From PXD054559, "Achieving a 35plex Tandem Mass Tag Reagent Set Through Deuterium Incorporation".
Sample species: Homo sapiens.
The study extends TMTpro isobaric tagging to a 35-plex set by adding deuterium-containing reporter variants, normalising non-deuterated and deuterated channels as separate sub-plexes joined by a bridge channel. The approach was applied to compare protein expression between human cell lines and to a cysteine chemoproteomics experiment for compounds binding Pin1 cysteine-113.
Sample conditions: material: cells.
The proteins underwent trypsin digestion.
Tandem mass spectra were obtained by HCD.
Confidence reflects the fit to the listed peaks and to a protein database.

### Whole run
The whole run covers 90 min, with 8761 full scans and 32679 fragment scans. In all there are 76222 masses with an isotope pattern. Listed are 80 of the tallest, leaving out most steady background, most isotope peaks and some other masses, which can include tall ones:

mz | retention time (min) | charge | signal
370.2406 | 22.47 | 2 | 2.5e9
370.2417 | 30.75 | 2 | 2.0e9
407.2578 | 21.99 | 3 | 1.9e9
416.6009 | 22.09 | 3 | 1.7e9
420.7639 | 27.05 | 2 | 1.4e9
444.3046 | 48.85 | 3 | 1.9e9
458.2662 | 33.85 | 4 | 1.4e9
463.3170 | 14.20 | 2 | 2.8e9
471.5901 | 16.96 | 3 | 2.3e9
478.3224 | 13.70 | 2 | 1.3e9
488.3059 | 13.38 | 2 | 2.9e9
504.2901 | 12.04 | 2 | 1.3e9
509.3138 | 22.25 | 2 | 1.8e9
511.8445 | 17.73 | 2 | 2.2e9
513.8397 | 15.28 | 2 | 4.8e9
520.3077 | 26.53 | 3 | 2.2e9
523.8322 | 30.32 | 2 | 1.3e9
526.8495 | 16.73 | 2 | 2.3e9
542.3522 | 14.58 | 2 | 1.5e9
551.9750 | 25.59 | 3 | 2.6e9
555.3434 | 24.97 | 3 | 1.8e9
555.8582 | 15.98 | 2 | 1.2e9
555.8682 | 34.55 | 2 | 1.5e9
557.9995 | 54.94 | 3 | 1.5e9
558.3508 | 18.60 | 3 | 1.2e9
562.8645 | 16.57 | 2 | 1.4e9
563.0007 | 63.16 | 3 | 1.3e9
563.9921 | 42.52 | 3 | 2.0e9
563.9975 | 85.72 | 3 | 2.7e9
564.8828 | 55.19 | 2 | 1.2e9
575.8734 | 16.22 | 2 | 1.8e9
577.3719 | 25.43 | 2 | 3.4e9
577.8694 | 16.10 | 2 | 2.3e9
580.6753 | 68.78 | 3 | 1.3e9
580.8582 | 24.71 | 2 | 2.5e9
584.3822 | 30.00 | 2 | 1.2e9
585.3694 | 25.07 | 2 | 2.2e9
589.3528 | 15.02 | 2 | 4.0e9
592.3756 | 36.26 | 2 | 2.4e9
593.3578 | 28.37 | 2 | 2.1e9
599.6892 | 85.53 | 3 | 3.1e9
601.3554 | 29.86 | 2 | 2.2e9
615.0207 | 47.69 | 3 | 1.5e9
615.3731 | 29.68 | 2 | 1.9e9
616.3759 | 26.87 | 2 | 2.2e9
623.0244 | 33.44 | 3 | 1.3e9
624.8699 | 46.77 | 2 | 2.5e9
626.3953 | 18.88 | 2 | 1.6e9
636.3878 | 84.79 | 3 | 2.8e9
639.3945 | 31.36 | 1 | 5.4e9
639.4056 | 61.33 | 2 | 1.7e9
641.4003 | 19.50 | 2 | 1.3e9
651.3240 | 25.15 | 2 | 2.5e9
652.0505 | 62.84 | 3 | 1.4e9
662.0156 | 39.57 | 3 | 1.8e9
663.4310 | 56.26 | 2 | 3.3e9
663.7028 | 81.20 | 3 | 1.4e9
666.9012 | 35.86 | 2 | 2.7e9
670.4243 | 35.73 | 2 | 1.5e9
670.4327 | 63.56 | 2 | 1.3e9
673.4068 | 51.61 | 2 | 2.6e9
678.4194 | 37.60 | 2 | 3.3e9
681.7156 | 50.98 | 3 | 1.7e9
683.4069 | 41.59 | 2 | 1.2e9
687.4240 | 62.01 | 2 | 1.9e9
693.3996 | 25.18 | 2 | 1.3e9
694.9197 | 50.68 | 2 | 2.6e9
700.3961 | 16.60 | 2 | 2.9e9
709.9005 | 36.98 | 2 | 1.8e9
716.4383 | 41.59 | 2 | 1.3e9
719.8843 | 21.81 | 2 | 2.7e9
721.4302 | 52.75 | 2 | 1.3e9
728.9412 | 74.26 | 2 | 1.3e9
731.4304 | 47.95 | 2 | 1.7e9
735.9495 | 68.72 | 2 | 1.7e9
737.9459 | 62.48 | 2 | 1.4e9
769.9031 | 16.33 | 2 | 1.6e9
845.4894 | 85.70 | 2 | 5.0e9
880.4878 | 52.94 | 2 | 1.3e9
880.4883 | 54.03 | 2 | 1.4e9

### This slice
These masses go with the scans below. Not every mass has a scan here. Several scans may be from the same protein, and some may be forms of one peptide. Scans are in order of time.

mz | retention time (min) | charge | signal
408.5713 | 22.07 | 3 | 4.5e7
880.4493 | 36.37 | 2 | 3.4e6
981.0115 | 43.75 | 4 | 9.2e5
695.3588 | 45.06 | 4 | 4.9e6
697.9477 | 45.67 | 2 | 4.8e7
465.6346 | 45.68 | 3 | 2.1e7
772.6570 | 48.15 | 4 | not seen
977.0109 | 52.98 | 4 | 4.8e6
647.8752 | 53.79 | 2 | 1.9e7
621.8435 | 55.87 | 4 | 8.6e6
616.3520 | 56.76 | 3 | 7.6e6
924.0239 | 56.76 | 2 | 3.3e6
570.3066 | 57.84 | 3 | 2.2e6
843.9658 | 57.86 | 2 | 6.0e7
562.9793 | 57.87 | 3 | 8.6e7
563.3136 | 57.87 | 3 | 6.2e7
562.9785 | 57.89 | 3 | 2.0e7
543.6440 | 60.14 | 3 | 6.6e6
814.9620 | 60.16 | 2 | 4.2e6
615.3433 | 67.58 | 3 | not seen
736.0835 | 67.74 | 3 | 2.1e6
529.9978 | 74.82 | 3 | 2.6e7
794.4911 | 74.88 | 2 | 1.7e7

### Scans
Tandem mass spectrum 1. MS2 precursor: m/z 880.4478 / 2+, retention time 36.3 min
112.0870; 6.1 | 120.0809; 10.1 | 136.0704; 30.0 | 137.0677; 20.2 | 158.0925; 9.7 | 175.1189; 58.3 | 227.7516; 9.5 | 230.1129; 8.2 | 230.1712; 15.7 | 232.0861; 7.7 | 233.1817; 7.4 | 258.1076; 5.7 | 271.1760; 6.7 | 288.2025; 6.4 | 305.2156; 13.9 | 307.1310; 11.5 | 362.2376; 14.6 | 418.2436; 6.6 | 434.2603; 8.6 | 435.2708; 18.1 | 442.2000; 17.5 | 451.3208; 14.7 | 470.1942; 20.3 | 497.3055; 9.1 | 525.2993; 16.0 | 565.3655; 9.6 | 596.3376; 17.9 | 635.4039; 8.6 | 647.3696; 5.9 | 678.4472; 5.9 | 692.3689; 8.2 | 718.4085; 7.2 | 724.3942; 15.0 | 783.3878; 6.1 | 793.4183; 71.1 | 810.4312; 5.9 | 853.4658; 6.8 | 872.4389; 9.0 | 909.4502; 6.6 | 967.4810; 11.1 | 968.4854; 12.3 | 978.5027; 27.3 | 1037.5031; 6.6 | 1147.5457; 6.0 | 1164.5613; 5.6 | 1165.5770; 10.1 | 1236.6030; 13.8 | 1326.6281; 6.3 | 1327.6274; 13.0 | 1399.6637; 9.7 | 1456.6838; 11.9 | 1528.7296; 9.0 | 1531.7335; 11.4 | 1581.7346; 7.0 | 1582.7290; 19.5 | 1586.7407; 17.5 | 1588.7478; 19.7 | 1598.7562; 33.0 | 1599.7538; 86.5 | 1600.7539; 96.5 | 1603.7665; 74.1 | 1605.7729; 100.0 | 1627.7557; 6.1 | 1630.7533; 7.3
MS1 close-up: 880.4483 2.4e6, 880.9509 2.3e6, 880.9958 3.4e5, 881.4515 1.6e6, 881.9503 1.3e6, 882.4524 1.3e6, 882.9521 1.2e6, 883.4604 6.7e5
Proposed peptides:
#1 [TMTpro]-GYAQQDTQEFLR: 99%
Assigned peaks:
793.4183 → y_6
175.1189 → y_1
435.2708 → y_3
596.3376 → b_3
525.2993 → b_2
724.3942 → b_4
362.2376 → b_1
305.2156 → cleaved tag
968.4854 → b_6 isotope
967.4810 → b_6
120.0809 → F immonium
158.0925 → y_1-NH3
497.3055 → a_2
692.3689 → y_5
271.1760 → y_2-NH3
418.2436 → y_3-NH3
288.2025 → y_2
112.0870 → R-NH3 immonium
1147.5457 → y_9-NH3
1164.5613 → y_9

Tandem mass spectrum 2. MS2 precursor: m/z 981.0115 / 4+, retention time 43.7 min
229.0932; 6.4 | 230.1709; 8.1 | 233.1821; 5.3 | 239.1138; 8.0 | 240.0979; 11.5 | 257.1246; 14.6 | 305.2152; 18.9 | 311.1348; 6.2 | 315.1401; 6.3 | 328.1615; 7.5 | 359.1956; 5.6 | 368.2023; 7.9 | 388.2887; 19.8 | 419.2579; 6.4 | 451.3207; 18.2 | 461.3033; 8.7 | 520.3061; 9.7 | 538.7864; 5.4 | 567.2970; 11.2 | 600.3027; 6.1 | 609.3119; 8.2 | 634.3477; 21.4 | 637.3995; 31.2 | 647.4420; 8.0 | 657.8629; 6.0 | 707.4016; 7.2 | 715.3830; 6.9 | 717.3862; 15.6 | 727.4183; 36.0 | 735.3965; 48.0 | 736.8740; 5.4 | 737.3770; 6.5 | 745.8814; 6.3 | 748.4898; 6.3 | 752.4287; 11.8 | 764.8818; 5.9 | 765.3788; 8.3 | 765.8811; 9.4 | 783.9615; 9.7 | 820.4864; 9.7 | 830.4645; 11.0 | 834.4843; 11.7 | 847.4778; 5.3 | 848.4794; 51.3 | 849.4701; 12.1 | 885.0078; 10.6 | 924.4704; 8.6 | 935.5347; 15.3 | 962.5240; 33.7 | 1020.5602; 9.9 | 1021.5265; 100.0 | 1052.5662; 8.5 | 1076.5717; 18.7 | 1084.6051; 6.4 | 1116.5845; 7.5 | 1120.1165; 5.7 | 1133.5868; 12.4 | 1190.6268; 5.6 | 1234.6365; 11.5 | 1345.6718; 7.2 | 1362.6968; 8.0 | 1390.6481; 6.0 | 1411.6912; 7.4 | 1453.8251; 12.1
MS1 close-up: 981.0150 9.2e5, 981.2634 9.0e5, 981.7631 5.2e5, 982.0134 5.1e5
Proposed peptides:
#1 [TMTpro]-NTNTINNGTQQQAQSM[Oxidation]TTTIK[TMTpro]PGDDWK[TMTpro]: 99%
Assigned peaks:
1021.5265 → y_6
848.4794 → b_5
735.3965 → b_4
727.4183 → y_7²⁺
962.5240 → b_6
637.3995 → y_2
634.3477 → b_3
305.2152 → cleaved tag
1076.5717 → b_7
451.3207 → y_1
717.3862 → b_4-H2O
935.5347 → y_11²⁺
257.1246 → int(QQ)
1133.5868 → b_8
1453.8251 → y_7
752.4287 → y_3
834.4843 → y_9²⁺
1234.6365 → b_9
830.4645 → b_5-H2O
885.0078 → y_10²⁺
1020.5602 → y_13-CH4SO²⁺
520.3061 → b_2
820.4864 → a_5
783.9615 → y_8²⁺
924.4704 → y_5
1052.5662 → y_13²⁺
647.4420 → int(TIK[TMTpro])
1362.6968 → b_10
368.2023 → y_3-NH3²⁺
328.1615 → int(QQA)
1345.6718 → b_10-NH3
707.4016 → a_4
419.2579 → b_1
229.0932 → int(NN)
748.4898 → int(TTIK[TMTpro])

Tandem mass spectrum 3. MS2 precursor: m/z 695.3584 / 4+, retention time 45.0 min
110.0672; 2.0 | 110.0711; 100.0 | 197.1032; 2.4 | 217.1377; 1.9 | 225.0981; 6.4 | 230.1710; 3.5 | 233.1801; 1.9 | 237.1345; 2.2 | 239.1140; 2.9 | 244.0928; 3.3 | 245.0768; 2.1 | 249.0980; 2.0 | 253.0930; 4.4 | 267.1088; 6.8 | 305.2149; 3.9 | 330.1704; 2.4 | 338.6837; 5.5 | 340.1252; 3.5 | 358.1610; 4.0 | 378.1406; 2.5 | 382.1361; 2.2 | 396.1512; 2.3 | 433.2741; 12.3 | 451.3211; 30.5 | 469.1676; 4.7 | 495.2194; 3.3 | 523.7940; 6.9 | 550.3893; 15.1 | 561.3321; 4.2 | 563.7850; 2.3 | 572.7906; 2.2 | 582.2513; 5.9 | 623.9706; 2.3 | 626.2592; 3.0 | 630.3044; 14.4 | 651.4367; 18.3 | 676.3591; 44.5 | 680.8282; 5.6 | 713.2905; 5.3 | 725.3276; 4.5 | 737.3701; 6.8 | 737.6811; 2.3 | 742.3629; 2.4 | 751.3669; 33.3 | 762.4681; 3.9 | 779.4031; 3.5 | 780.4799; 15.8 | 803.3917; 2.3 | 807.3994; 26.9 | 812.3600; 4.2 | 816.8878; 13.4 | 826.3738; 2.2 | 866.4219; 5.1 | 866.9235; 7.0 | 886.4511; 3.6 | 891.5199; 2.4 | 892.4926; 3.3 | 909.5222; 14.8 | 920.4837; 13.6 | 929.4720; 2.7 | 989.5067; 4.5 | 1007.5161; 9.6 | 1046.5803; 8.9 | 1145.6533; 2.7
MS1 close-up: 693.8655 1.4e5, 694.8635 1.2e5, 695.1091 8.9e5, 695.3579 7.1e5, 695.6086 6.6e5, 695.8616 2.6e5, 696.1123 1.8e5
Proposed peptides:
#1 [TMTpro]-QQDMISHDELMVHEETVK[TMTpro] at M+1: 99%
Assigned peaks:
110.0711 → H immonium
676.3591 → b_3
751.3669 → b_10²⁺
451.3211 → y_1
807.3994 → b_4
651.4367 → y_3
780.4799 → y_4
550.3893 → y_2
909.5222 → y_5
630.3044 → b_8²⁺
920.4837 → b_5
816.8878 → b_11²⁺
433.2741 → b_1
1007.5161 → b_6
1046.5803 → y_6
866.9235 → b_12²⁺ isotope
523.7940 → y_6²⁺
267.1088 → int(HE)
225.0981 → int(SH)
866.4219 → b_12²⁺
469.1676 → int(SHDE)
989.5067 → b_6-H2O
253.0930 → int(HD)
561.3321 → b_2
358.1610 → int(DEL)
762.4681 → y_4-H2O
305.2149 → cleaved tag
340.1252 → int(SHD)
779.4031 → a_4
495.2194 → int(HDEL)
244.0928 → int(QD)
892.4926 → y_5-NH3
239.1140 → int(HE-CO)
929.4720 → y_13²⁺
1145.6533 → y_7
378.1406 → int(HEE-H2O)
197.1032 → int(SH-CO)
742.3629 → b_10-H2O²⁺
891.5199 → y_5-H2O
396.1512 → int(HEE)
563.7850 → b_7-H2O²⁺
237.1345 → int(VH)
572.7906 → b_7²⁺
382.1361 → int(HDE)
245.0768 → int(DE)
249.0980 → int(HE-H2O)

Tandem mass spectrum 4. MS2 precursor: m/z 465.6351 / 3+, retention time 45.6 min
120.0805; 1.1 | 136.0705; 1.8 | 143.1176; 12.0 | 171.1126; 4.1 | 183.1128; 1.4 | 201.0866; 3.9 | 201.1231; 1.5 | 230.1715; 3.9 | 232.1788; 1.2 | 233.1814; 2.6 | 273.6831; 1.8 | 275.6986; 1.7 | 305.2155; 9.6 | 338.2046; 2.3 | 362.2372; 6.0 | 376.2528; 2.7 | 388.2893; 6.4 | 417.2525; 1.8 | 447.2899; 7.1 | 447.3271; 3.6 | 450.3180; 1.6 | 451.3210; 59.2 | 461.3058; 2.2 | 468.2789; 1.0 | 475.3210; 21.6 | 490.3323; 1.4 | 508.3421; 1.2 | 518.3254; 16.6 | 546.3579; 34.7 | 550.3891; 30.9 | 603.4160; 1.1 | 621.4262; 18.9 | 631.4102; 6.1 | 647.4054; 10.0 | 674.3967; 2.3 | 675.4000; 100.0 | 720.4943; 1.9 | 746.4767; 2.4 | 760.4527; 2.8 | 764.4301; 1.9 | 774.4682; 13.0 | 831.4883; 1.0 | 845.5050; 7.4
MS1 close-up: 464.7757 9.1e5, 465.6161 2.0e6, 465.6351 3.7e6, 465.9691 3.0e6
Proposed peptides:
#1 [TMTpro]-GLAEVAVK[TMTpro]: 99%
Assigned peaks:
675.4000 → b_4
451.3210 → y_1
546.3579 → b_3
550.3891 → y_2
475.3210 → b_2
621.4262 → y_3
774.4682 → b_5
143.1176 → int(VA-CO)
647.4054 → a_4
305.2155 → cleaved tag
845.5050 → b_6
362.2372 → b_1
171.1126 → int(VA)
201.0866 → int(AE)
447.3271 → a_2
746.4767 → a_5
720.4943 → y_4
275.6986 → y_2²⁺
603.4160 → y_3-H2O

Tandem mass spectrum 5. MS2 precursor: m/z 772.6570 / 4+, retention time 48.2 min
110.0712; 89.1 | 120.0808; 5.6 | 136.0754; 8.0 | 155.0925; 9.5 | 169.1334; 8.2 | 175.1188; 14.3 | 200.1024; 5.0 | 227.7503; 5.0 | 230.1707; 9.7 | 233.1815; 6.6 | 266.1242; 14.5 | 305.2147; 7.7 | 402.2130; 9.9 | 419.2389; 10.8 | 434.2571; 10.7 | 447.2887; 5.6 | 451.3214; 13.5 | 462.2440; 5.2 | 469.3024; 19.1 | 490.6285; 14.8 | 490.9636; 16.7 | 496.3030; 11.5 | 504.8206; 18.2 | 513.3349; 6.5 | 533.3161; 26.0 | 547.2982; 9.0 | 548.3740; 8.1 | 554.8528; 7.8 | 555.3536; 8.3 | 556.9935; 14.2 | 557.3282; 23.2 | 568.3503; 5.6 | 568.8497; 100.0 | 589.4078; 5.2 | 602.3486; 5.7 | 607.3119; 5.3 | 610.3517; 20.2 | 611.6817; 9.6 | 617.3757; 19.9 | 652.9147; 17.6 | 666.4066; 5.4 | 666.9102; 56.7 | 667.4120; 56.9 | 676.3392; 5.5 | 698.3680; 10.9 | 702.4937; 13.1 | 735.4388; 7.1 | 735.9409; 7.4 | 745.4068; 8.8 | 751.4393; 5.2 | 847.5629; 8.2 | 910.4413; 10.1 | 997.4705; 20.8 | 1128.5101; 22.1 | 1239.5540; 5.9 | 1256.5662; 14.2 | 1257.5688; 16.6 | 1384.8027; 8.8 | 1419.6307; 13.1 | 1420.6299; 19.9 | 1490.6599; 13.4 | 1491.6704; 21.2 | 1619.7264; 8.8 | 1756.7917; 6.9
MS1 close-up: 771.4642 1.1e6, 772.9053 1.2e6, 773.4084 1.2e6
Proposed peptides:
#1 [TMTpro]-K[TMTpro]AEAQPVHQAYQMSSFEQPFR: 99%
Assigned peaks:
568.8497 → b_5²⁺
110.0712 → H immonium
667.4120 → b_7²⁺ isotope
666.9102 → b_7²⁺
533.3161 → b_9³⁺
557.3282 → b_10³⁺ isotope
1128.5101 → y_9
1491.6704 → y_12 isotope
997.4705 → y_8
1420.6299 → y_11 isotope
617.3757 → b_6²⁺
469.3024 → b_3²⁺
504.8206 → b_4²⁺
490.9636 → b_8³⁺ isotope
1257.5688 → y_10 isotope
490.6285 → b_8³⁺
266.1242 → int(HQ)
175.1188 → y_1
556.9935 → b_10³⁺
1256.5662 → y_10
1490.6599 → y_12
1419.6307 → y_11
496.3030 → b_4-NH3²⁺
419.2389 → y_3
910.4413 → y_7
402.2130 → y_3-NH3
547.2982 → y_4
136.0754 → Y immonium
305.2147 → cleaved tag
735.9409 → b_8²⁺ isotope
735.4388 → b_8²⁺
1239.5540 → y_10-NH3
120.0808 → F immonium
676.3392 → y_5
462.2440 → int(QPVH)
200.1024 → int(AQ)

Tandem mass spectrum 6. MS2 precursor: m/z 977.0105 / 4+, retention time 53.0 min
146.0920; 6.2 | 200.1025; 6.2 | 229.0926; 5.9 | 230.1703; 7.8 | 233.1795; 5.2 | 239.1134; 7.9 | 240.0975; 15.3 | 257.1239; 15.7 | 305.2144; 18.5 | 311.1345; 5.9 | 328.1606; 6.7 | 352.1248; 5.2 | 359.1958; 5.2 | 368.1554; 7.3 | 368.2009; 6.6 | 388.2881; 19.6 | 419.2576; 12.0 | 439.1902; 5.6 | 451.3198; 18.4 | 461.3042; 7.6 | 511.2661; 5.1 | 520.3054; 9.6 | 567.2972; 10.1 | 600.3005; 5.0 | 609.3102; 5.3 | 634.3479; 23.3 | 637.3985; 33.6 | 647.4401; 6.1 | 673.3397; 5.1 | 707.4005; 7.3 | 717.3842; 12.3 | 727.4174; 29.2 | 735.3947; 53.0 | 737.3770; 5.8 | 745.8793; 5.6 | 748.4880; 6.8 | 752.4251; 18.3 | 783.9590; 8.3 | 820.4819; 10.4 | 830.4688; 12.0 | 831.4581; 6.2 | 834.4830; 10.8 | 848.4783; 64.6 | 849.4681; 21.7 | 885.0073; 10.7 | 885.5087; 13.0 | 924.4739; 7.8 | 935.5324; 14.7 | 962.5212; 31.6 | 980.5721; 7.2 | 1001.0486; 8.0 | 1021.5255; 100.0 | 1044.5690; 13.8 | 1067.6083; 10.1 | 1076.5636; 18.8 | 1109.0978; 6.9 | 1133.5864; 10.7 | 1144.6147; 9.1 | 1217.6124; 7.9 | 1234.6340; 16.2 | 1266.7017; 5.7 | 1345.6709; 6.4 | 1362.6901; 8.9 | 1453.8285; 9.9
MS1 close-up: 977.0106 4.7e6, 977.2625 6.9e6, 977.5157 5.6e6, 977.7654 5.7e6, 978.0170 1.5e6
Against scan 2, the neutral mass is about 16.00 Da lighter. Recurring here: that scan's y_5, y_6, y_7, y_7²⁺, y_8²⁺, y_9²⁺, y_10²⁺ and y_11²⁺. Shifted by that mass, divided by the ion's charge: scan 2's y_13²⁺ to 1044.5690.
Proposed peptides:
#1 [TMTpro]-NTNTINNGTQQQAQSMTTTIK[TMTpro]PGDDWK[TMTpro]: 99%
Assigned peaks:
1021.5255 → y_6
848.4783 → b_5
735.3947 → b_4
637.3985 → y_2
962.5212 → b_6
727.4174 → y_7²⁺
634.3479 → b_3
1076.5636 → b_7
305.2144 → cleaved tag
451.3198 → y_1
752.4251 → y_3
1234.6340 → b_9
257.1239 → int(QQ)
935.5324 → y_11²⁺
1044.5690 → y_13²⁺
885.5087 → y_10²⁺ isotope
717.3842 → b_4-H2O
419.2576 → b_1
830.4688 → b_5-H2O
834.4830 → y_9²⁺
1133.5864 → b_8
885.0073 → y_10²⁺
820.4819 → a_5
1453.8285 → y_7
520.3054 → b_2
1362.6901 → b_10
783.9590 → y_8²⁺
1001.0486 → y_12²⁺
1217.6124 → b_9-NH3
924.4739 → y_5
707.4005 → a_4
748.4880 → int(TTIK[TMTpro])
328.1606 → int(QQA)
368.2009 → y_3-NH3²⁺
1345.6709 → b_10-NH3
831.4581 → b_5-NH3
200.1025 → int(QA)
647.4401 → int(TIK[TMTpro])
229.0926 → int(NN)
511.2661 → y_6²⁺

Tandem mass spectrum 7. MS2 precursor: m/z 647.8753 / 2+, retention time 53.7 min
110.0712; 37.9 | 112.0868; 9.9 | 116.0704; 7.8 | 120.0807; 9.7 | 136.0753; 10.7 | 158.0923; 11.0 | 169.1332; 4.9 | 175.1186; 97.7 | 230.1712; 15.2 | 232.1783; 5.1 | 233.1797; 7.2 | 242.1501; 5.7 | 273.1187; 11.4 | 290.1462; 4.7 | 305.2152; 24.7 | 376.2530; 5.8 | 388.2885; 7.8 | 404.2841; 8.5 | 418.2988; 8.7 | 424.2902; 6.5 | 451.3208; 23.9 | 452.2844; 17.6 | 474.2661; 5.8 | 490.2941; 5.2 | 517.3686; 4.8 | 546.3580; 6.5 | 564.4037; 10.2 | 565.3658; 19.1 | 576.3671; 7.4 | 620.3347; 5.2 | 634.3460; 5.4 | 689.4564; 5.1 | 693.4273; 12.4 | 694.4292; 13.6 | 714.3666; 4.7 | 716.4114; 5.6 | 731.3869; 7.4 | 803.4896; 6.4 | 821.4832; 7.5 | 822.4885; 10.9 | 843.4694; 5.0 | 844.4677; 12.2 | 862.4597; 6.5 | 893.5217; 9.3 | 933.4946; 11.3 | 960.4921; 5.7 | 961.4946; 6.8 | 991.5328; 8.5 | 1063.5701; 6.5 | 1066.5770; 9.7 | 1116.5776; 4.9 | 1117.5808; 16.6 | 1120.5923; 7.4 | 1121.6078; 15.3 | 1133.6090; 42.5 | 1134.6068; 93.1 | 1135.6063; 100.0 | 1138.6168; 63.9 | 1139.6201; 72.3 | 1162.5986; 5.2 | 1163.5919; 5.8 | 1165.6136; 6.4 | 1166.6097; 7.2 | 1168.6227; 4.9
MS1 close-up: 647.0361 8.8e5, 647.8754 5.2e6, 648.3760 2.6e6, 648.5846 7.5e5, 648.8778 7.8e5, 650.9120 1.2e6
Proposed peptides:
#1 [TMTpro]-FLQQALDR: 99%
Assigned peaks:
175.1186 → y_1
305.2152 → cleaved tag
565.3658 → b_2
452.2844 → b_1
693.4273 → b_3
273.1187 → y_2-NH3
158.0923 → y_1-NH3
112.0868 → R-NH3 immonium
120.0807 → F immonium
821.4832 → b_4
424.2902 → a_1
474.2661 → y_4
843.4694 → y_7
290.1462 → y_2

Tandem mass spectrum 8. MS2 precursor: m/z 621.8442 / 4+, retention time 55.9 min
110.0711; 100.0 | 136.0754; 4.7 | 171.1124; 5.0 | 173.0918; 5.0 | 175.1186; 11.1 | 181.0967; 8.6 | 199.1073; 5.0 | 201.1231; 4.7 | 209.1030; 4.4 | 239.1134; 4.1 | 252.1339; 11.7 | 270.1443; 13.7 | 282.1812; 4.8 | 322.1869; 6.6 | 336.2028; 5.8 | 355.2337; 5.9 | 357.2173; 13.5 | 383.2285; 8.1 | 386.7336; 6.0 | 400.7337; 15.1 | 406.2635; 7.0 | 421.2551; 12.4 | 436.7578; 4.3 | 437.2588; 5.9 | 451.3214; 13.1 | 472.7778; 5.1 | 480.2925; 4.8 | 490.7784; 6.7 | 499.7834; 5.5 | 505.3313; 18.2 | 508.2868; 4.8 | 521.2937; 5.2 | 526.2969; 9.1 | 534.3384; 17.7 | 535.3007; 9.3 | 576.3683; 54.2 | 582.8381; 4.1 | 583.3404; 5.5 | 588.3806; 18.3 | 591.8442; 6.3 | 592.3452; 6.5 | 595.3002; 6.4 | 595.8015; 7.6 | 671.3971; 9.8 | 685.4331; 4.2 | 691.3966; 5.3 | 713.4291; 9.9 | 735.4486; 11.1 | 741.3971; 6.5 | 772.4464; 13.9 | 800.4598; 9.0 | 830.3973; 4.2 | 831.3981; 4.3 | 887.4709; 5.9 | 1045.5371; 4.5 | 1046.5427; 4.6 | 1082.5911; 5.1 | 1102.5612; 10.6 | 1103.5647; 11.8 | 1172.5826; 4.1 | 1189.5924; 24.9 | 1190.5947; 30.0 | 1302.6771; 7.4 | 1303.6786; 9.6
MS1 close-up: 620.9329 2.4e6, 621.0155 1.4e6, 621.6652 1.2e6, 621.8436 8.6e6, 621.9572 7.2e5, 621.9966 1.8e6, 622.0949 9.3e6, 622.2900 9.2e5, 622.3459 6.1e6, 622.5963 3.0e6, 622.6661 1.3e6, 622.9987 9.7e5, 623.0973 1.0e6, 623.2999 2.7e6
Proposed peptides:
#1 [TMTpro]-TVAHSPTALISGGTDTHLVFR: 99%
Assigned peaks:
110.0711 → H immonium
576.3683 → b_3
1190.5947 → y_11 isotope
1189.5924 → y_11
505.3313 → b_2
534.3384 → y_4
400.7337 → b_5²⁺
772.4464 → y_6
270.1443 → int(PTA)
357.2173 → b_4²⁺
421.2551 → y_3
1103.5647 → y_10 isotope
252.1339 → int(PTA-H2O)
175.1186 → y_1
1102.5612 → y_10
713.4291 → b_4
671.3971 → y_5
1303.6786 → y_12 isotope
535.3007 → b_8²⁺
526.2969 → b_8-H2O²⁺
800.4598 → b_5
181.0967 → int(PT-H2O)
383.2285 → int(PTAL)
595.8015 → y_11²⁺ isotope
1302.6771 → y_12
406.2635 → b_1
490.7784 → b_7-H2O²⁺
322.1869 → y_2
592.3452 → b_9²⁺ isotope
595.3002 → y_11²⁺
591.8442 → b_9²⁺
887.4709 → y_7
336.2028 → y_5²⁺
583.3404 → int(PTALIS)
499.7834 → b_7²⁺
173.0918 → int(TA)
199.1073 → int(PT)
171.1124 → int(VA)
201.1231 → int(IS)
1046.5427 → y_9 isotope
1045.5371 → y_9
209.1030 → int(AH)
685.4331 → a_4
239.1134 → int(TH)
582.8381 → b_9-H2O²⁺

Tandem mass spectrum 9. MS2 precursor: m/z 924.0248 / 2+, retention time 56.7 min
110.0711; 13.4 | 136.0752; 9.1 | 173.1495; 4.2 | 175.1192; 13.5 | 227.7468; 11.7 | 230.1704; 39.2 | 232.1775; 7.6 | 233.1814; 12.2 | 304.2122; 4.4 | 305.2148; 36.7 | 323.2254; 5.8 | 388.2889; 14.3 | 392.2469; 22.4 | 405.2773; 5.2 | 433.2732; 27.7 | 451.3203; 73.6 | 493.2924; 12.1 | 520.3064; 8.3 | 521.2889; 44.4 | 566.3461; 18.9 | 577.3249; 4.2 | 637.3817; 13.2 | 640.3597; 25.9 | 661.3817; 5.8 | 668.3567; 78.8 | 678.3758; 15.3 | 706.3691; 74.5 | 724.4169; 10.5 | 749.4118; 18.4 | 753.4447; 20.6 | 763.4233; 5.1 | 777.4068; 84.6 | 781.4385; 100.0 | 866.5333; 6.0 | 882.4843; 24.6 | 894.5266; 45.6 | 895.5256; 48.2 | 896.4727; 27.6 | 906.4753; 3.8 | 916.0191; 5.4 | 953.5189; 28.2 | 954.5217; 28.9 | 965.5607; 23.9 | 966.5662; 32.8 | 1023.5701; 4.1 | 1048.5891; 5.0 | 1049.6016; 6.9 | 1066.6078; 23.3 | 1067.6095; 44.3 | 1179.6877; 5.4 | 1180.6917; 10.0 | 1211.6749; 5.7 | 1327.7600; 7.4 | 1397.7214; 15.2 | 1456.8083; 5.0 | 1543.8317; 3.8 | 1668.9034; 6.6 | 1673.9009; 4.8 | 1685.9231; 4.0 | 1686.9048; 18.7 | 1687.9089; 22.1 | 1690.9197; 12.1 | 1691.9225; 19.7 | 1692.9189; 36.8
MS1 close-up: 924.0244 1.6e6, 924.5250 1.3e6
Proposed peptides:
#1 [TMTpro]-SEFILATGSADK[TMTpro]: 99%
Assigned peaks:
781.4385 → b_4
668.3567 → b_3
451.3203 → y_1
895.5256 → b_5 isotope
894.5266 → b_5
521.2889 → b_2
305.2148 → cleaved tag
954.5217 → y_7 isotope
953.5189 → y_7
640.3597 → a_3
882.4843 → y_6
965.5607 → b_6
1066.6078 → b_7
392.2469 → b_1
753.4447 → a_4
566.3461 → y_2
637.3817 → y_3
493.2924 → a_2
724.4169 → y_4
866.5333 → a_5
1179.6877 → y_9
763.4233 → b_4-H2O
1048.5891 → b_7-H2O

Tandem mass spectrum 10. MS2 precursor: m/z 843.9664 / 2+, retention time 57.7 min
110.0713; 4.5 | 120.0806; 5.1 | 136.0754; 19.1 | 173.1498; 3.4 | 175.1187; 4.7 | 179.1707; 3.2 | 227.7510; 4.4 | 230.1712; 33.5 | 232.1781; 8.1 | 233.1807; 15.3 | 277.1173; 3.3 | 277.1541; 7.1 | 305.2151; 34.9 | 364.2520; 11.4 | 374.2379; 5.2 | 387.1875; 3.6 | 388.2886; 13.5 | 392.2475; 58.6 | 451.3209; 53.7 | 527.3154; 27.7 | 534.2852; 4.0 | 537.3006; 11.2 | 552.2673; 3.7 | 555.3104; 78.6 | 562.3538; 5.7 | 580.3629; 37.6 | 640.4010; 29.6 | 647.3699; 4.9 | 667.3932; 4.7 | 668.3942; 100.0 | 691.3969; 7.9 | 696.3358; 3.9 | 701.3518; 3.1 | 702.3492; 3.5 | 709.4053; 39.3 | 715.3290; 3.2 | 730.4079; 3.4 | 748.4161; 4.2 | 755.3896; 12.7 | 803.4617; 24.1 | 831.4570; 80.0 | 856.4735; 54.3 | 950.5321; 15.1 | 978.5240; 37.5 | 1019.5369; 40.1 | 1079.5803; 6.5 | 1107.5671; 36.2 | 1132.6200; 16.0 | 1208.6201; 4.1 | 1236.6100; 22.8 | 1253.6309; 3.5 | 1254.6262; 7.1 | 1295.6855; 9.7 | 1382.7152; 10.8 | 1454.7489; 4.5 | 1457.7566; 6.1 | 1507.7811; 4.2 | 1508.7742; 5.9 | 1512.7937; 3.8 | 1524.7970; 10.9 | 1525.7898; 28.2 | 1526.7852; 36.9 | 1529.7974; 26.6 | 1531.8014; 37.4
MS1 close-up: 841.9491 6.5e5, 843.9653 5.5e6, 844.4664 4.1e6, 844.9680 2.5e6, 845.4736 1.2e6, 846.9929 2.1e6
Proposed peptides:
#1 [TMTpro]-SYLYFEEK[TMTpro]: 99%
Assigned peaks:
668.3942 → b_3
831.4570 → b_4
555.3104 → b_2
392.2475 → b_1
856.4735 → y_4
451.3209 → y_1
1019.5369 → y_5
709.4053 → y_3
580.3629 → y_2
978.5240 → b_5
1107.5671 → b_6
305.2151 → cleaved tag
640.4010 → a_3
527.3154 → a_2
803.4617 → a_4
1236.6100 → b_7
136.0754 → Y immonium
1132.6200 → y_6
950.5321 → a_5
364.2520 → a_1
537.3006 → b_2-H2O
1295.6855 → y_7
691.3969 → y_3-H2O
277.1541 → int(YL)
1079.5803 → a_6
562.3538 → y_2-H2O
120.0806 → F immonium
1208.6201 → a_7
277.1173 → int(FE)

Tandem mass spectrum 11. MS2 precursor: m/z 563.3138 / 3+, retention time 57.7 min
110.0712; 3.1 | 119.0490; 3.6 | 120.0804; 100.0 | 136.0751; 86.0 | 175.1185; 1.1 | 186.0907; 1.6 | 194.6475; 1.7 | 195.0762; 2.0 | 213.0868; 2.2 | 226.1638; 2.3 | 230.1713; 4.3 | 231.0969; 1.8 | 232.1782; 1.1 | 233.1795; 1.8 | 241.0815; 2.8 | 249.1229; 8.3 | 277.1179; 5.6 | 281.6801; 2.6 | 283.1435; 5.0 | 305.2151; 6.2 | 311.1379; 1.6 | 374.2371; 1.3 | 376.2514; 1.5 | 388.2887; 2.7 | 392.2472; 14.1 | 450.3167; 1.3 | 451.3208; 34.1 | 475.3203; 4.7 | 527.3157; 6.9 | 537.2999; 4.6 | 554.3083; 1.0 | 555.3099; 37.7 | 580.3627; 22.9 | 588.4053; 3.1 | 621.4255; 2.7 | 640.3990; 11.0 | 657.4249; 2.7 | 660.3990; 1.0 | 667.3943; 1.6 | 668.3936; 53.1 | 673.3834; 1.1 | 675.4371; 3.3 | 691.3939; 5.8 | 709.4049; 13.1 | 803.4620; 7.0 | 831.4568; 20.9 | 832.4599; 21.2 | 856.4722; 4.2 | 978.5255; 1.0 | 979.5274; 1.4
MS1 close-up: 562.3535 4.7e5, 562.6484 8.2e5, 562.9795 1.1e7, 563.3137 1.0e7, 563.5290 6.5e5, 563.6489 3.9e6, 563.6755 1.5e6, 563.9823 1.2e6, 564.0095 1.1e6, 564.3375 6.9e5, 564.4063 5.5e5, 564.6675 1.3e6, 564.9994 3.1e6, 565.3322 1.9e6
Proposed peptides:
#1 [TMTpro]-SYLYFEEK[TMTpro] at M+1: 99%
Assigned peaks:
120.0804 → F immonium
136.0751 → Y immonium
668.3936 → b_3
555.3099 → b_2
451.3208 → y_1
580.3627 → y_2
832.4599 → b_4 isotope
831.4568 → b_4
392.2472 → b_1
709.4049 → y_3
640.3990 → a_3
249.1229 → int(FE-CO)
803.4620 → a_4
527.3157 → a_2
305.2151 → cleaved tag
691.3939 → y_3-H2O
277.1179 → int(FE)
283.1435 → int(YF-CO)
537.2999 → b_2-H2O
856.4722 → y_4
281.6801 → y_2-H2O²⁺
226.1638 → y_1²⁺
311.1379 → int(YF)
979.5274 → b_5 isotope
978.5255 → b_5

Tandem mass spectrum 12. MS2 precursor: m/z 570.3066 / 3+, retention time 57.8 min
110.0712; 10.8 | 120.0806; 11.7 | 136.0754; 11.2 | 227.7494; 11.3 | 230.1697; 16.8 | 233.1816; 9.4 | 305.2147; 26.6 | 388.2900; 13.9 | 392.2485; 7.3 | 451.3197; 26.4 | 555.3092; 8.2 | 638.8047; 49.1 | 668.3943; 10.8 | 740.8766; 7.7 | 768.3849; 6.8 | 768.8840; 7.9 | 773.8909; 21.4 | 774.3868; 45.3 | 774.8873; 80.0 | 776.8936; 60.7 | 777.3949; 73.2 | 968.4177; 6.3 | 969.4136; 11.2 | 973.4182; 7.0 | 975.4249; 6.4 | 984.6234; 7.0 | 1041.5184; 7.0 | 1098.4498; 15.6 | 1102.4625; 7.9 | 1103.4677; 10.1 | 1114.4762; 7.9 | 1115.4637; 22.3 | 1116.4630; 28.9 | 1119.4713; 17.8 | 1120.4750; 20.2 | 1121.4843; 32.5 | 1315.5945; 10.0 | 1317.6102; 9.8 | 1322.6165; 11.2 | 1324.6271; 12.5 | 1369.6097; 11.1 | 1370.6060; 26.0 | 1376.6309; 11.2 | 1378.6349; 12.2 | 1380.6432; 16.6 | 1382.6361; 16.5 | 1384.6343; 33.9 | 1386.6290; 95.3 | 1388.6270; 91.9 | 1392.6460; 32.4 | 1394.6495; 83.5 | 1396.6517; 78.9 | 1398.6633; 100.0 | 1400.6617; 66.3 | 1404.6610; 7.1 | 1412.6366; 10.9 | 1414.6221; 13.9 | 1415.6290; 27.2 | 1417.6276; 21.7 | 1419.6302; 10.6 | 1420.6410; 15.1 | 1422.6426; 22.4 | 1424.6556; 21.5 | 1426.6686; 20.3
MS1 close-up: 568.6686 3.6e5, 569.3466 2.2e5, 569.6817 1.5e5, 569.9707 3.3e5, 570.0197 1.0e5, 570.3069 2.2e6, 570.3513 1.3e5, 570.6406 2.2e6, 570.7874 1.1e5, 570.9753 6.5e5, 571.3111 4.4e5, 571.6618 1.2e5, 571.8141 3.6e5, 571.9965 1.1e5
Proposed peptides: unassigned

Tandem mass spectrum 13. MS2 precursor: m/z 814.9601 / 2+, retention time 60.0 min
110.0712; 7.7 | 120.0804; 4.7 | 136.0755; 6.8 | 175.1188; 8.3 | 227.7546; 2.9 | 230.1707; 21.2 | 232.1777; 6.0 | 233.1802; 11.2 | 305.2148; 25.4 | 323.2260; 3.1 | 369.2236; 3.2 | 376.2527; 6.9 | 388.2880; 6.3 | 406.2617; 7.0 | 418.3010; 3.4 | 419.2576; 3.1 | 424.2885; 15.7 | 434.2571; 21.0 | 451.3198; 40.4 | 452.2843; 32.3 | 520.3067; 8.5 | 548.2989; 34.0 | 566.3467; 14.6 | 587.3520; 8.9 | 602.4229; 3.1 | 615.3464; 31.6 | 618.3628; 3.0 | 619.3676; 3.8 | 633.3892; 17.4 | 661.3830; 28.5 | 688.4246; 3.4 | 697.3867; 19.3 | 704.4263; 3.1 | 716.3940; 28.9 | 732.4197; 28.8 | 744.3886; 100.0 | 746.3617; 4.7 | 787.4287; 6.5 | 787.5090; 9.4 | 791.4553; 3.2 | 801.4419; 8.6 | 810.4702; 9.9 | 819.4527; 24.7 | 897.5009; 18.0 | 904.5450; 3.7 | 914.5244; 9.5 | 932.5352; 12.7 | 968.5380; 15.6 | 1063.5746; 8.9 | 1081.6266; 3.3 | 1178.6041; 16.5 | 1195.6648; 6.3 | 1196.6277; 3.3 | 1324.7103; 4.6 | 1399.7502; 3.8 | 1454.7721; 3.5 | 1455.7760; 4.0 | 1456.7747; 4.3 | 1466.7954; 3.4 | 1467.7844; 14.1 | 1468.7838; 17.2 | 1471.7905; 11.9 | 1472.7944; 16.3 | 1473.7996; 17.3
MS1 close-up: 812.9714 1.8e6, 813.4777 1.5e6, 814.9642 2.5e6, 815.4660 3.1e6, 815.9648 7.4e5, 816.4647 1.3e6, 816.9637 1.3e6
Proposed peptides:
#1 [TMTpro]-ENIASLMDK[TMTpro]: 99%
Assigned peaks:
451.3198 → y_1
548.2989 → b_2
732.4197 → b_4
661.3830 → b_3
305.2148 → cleaved tag
819.4527 → b_5
434.2571 → b_1
697.3867 → y_3
897.5009 → y_5
633.3892 → a_3
1178.6041 → b_8
968.5380 → y_6
566.3467 → y_2
932.5352 → b_6
810.4702 → y_4
914.5244 → b_6-H2O
1063.5746 → b_7
801.4419 → b_5-H2O
520.3067 → a_2
406.2617 → a_1
1195.6648 → y_8
904.5450 → a_6
1081.6266 → y_7
791.4553 → a_5
704.4263 → a_4

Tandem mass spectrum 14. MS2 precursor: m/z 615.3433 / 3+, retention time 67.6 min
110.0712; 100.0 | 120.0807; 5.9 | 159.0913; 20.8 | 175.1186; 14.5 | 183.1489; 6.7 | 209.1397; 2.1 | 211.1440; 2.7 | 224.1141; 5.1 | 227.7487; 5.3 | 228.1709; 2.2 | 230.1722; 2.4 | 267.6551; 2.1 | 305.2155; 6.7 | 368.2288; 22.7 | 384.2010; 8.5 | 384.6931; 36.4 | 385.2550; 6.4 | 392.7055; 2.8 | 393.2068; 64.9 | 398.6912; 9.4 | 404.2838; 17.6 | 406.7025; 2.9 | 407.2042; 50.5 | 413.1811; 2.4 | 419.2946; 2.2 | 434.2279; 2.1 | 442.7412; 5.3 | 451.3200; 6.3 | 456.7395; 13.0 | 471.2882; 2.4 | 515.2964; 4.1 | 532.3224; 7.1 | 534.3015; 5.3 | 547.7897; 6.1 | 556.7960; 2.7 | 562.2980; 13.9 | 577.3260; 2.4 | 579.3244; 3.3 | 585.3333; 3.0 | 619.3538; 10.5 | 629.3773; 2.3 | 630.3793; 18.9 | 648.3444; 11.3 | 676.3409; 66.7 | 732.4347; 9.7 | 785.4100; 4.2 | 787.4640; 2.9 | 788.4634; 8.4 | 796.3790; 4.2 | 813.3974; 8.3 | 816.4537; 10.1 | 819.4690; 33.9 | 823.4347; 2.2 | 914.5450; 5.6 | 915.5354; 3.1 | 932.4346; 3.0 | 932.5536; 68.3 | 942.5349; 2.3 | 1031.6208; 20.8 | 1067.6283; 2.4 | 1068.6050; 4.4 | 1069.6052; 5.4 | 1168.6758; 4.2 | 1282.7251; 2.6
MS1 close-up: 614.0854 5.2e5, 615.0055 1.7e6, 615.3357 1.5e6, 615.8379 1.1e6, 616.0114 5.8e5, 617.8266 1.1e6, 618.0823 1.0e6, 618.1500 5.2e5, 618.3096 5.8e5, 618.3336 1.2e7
Proposed peptides:
#1 [TMTpro]-PC[Carbamidomethyl]NHVLSLSFPIR: 99%
Assigned peaks:
110.0712 → H immonium
932.5536 → y_8
676.3409 → b_3
407.2042 → b_4²⁺
819.4690 → y_7
368.2288 → y_3-NH3
1031.6208 → y_9
175.1186 → y_1
562.2980 → b_2
456.7395 → b_5²⁺
648.3444 → a_3
619.3538 → y_5
732.4347 → y_6
398.6912 → b_4-NH3²⁺
813.3974 → b_4
532.3224 → y_4
183.1489 → int(PI-CO)
305.2155 → cleaved tag
385.2550 → y_3
547.7897 → b_7-H2O²⁺
120.0807 → F immonium
914.5450 → y_8-H2O
534.3015 → a_2
796.3790 → b_4-NH3
1168.6758 → y_10
515.2964 → y_4-NH3
915.5354 → y_8-NH3
211.1440 → int(PI)
556.7960 → b_7²⁺
1282.7251 → y_11

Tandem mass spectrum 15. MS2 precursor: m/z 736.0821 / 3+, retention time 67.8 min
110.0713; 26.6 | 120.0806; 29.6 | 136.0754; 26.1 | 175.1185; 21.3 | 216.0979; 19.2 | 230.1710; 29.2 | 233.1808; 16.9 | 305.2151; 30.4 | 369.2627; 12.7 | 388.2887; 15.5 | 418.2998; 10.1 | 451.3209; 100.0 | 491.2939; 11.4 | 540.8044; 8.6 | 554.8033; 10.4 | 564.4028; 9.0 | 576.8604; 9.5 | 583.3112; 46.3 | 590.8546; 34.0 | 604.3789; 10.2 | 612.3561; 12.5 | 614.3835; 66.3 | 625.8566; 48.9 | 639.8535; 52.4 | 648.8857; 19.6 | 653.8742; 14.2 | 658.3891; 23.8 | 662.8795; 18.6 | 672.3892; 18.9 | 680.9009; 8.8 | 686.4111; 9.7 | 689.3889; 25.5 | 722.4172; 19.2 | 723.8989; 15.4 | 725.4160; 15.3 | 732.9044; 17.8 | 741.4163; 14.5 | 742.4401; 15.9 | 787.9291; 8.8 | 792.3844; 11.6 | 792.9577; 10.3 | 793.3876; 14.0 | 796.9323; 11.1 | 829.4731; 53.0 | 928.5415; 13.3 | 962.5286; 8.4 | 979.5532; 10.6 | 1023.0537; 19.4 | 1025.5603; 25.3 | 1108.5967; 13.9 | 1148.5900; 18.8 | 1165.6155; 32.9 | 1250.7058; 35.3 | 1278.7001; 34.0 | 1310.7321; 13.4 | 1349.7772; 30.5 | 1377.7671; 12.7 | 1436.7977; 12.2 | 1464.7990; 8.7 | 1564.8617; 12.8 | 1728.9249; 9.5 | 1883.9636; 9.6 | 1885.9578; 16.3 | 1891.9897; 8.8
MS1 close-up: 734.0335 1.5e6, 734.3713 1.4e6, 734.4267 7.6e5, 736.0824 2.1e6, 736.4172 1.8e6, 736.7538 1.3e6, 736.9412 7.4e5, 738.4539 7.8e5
Proposed peptides:
#1 [TMTpro]-LREFEEGLVSQYK[TMTpro]: 99%
Assigned peaks:
451.3209 → y_1
614.3835 → y_2
829.4731 → y_4
639.8535 → b_8²⁺
583.3112 → b_7²⁺
1250.7058 → a_8
1278.7001 → b_8
1165.6155 → b_7
1349.7772 → a_9
305.2151 → cleaved tag
120.0806 → F immonium
136.0754 → Y immonium
689.3889 → b_9²⁺
216.0979 → int(SQ)
1148.5900 → b_7-NH3
732.9044 → b_10²⁺
742.4401 → y_3
723.8989 → b_10-H2O²⁺
725.4160 → y_3-NH3
1108.5967 → b_6
928.5415 → y_5
1377.7671 → b_9
1436.7977 → a_10
796.9323 → b_11²⁺
979.5532 → b_5
554.8033 → b_6²⁺
418.2998 → b_1
686.4111 → b_3-NH3
787.9291 → b_11-H2O²⁺
1464.7990 → b_10
962.5286 → b_5-NH3

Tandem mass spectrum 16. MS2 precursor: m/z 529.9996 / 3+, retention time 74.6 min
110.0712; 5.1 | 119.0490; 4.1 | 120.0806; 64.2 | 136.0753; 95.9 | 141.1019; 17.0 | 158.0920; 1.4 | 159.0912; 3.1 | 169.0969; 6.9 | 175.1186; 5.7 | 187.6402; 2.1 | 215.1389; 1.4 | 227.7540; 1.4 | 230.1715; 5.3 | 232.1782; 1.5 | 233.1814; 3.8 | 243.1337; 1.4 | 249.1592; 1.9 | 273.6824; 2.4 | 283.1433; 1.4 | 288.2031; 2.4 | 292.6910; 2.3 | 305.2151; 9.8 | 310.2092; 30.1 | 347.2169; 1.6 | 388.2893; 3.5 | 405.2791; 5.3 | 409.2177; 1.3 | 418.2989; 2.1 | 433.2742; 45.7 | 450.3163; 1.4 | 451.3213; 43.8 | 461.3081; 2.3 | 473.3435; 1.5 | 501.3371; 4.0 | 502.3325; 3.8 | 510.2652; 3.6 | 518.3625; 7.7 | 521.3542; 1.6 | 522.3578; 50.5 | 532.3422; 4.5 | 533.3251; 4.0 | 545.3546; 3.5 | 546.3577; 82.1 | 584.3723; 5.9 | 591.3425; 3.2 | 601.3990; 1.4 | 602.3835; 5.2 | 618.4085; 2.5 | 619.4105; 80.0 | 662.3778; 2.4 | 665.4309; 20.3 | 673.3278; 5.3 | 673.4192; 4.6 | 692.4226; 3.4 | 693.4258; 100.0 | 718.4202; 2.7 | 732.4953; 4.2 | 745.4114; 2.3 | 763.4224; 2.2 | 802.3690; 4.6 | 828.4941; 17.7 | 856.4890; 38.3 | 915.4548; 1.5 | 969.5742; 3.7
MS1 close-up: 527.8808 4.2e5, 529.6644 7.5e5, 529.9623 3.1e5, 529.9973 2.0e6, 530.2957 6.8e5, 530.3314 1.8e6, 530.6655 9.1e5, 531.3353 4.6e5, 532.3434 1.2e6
Proposed peptides:
#1 [TMTpro]-QLFYLPAK[TMTpro]: 99%
Assigned peaks:
693.4258 → b_3
136.0753 → Y immonium
546.3577 → b_2
619.4105 → y_3
120.0806 → F immonium
522.3578 → y_2
433.2742 → b_1
451.3213 → y_1
856.4890 → b_4
310.2092 → y_3²⁺
665.4309 → a_3
828.4941 → a_4
141.1019 → int(PA-CO)
305.2151 → cleaved tag
518.3625 → a_2
169.0969 → int(PA)
405.2791 → a_1
602.3835 → y_3-NH3
732.4953 → y_4
969.5742 → b_5
601.3990 → y_3-H2O

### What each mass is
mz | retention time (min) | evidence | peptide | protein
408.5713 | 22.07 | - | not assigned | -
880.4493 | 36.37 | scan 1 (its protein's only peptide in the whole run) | [TMTpro]-GYAQQDTQEFLR | USP20 (rests on one peptide)
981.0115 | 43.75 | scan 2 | [TMTpro]-NTNTINNGTQQQAQSM[Oxidation]TTTIK[TMTpro]PGDDWK[TMTpro] | DDX6
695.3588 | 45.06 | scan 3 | [TMTpro]-QQDMISHDELMVHEETVK[TMTpro] at M+1 | ZNF148
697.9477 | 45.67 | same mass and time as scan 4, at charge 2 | [TMTpro]-GLAEVAVK[TMTpro] | NOC3L
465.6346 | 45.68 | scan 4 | [TMTpro]-GLAEVAVK[TMTpro] | NOC3L
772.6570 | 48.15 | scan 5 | [TMTpro]-K[TMTpro]AEAQPVHQAYQMSSFEQPFR | ZNF148
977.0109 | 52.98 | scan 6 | [TMTpro]-NTNTINNGTQQQAQSMTTTIK[TMTpro]PGDDWK[TMTpro] | DDX6
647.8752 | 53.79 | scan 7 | [TMTpro]-FLQQALDR | ZNF148
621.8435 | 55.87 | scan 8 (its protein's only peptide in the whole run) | [TMTpro]-TVAHSPTALISGGTDTHLVFR | UTP4 (rests on one peptide)
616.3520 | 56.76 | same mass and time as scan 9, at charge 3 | [TMTpro]-SEFILATGSADK[TMTpro] | RBBP4 (or a close relative)
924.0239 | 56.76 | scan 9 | [TMTpro]-SEFILATGSADK[TMTpro] | RBBP4 (or a close relative)
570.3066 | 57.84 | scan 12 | not assigned | -
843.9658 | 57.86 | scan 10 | [TMTpro]-SYLYFEEK[TMTpro] | ASH2L
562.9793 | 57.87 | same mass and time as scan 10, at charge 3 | [TMTpro]-SYLYFEEK[TMTpro] | ASH2L
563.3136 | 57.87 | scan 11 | [TMTpro]-SYLYFEEK[TMTpro] at M+1 | ASH2L
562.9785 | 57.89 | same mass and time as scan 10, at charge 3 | [TMTpro]-SYLYFEEK[TMTpro] | ASH2L
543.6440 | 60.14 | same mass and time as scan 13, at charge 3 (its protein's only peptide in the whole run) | [TMTpro]-ENIASLMDK[TMTpro] | VRK1 (rests on one peptide)
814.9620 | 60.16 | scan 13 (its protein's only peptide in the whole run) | [TMTpro]-ENIASLMDK[TMTpro] | VRK1 (rests on one peptide)
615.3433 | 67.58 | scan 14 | [TMTpro]-PC[Carbamidomethyl]NHVLSLSFPIR | GLUD1 (or a close relative)
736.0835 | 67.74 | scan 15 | [TMTpro]-LREFEEGLVSQYK[TMTpro] | NOC3L
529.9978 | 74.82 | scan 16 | [TMTpro]-QLFYLPAK[TMTpro] | MORF4L1
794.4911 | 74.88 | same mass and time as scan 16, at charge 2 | [TMTpro]-QLFYLPAK[TMTpro] | MORF4L1

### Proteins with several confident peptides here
- Scans 3, 5 and 7: 3 peptides of Zinc finger protein 148 (ZNF148, Q9UQR1). These scans cover residues 71-88, 608-615 and 714-734 of its 794 residues.
- Scans 4 and 15: 2 peptides of Nucleolar complex protein 3 homolog (NOC3L, Q8WTT2). These scans cover residues 294-306 and 337-344 of its 800 residues.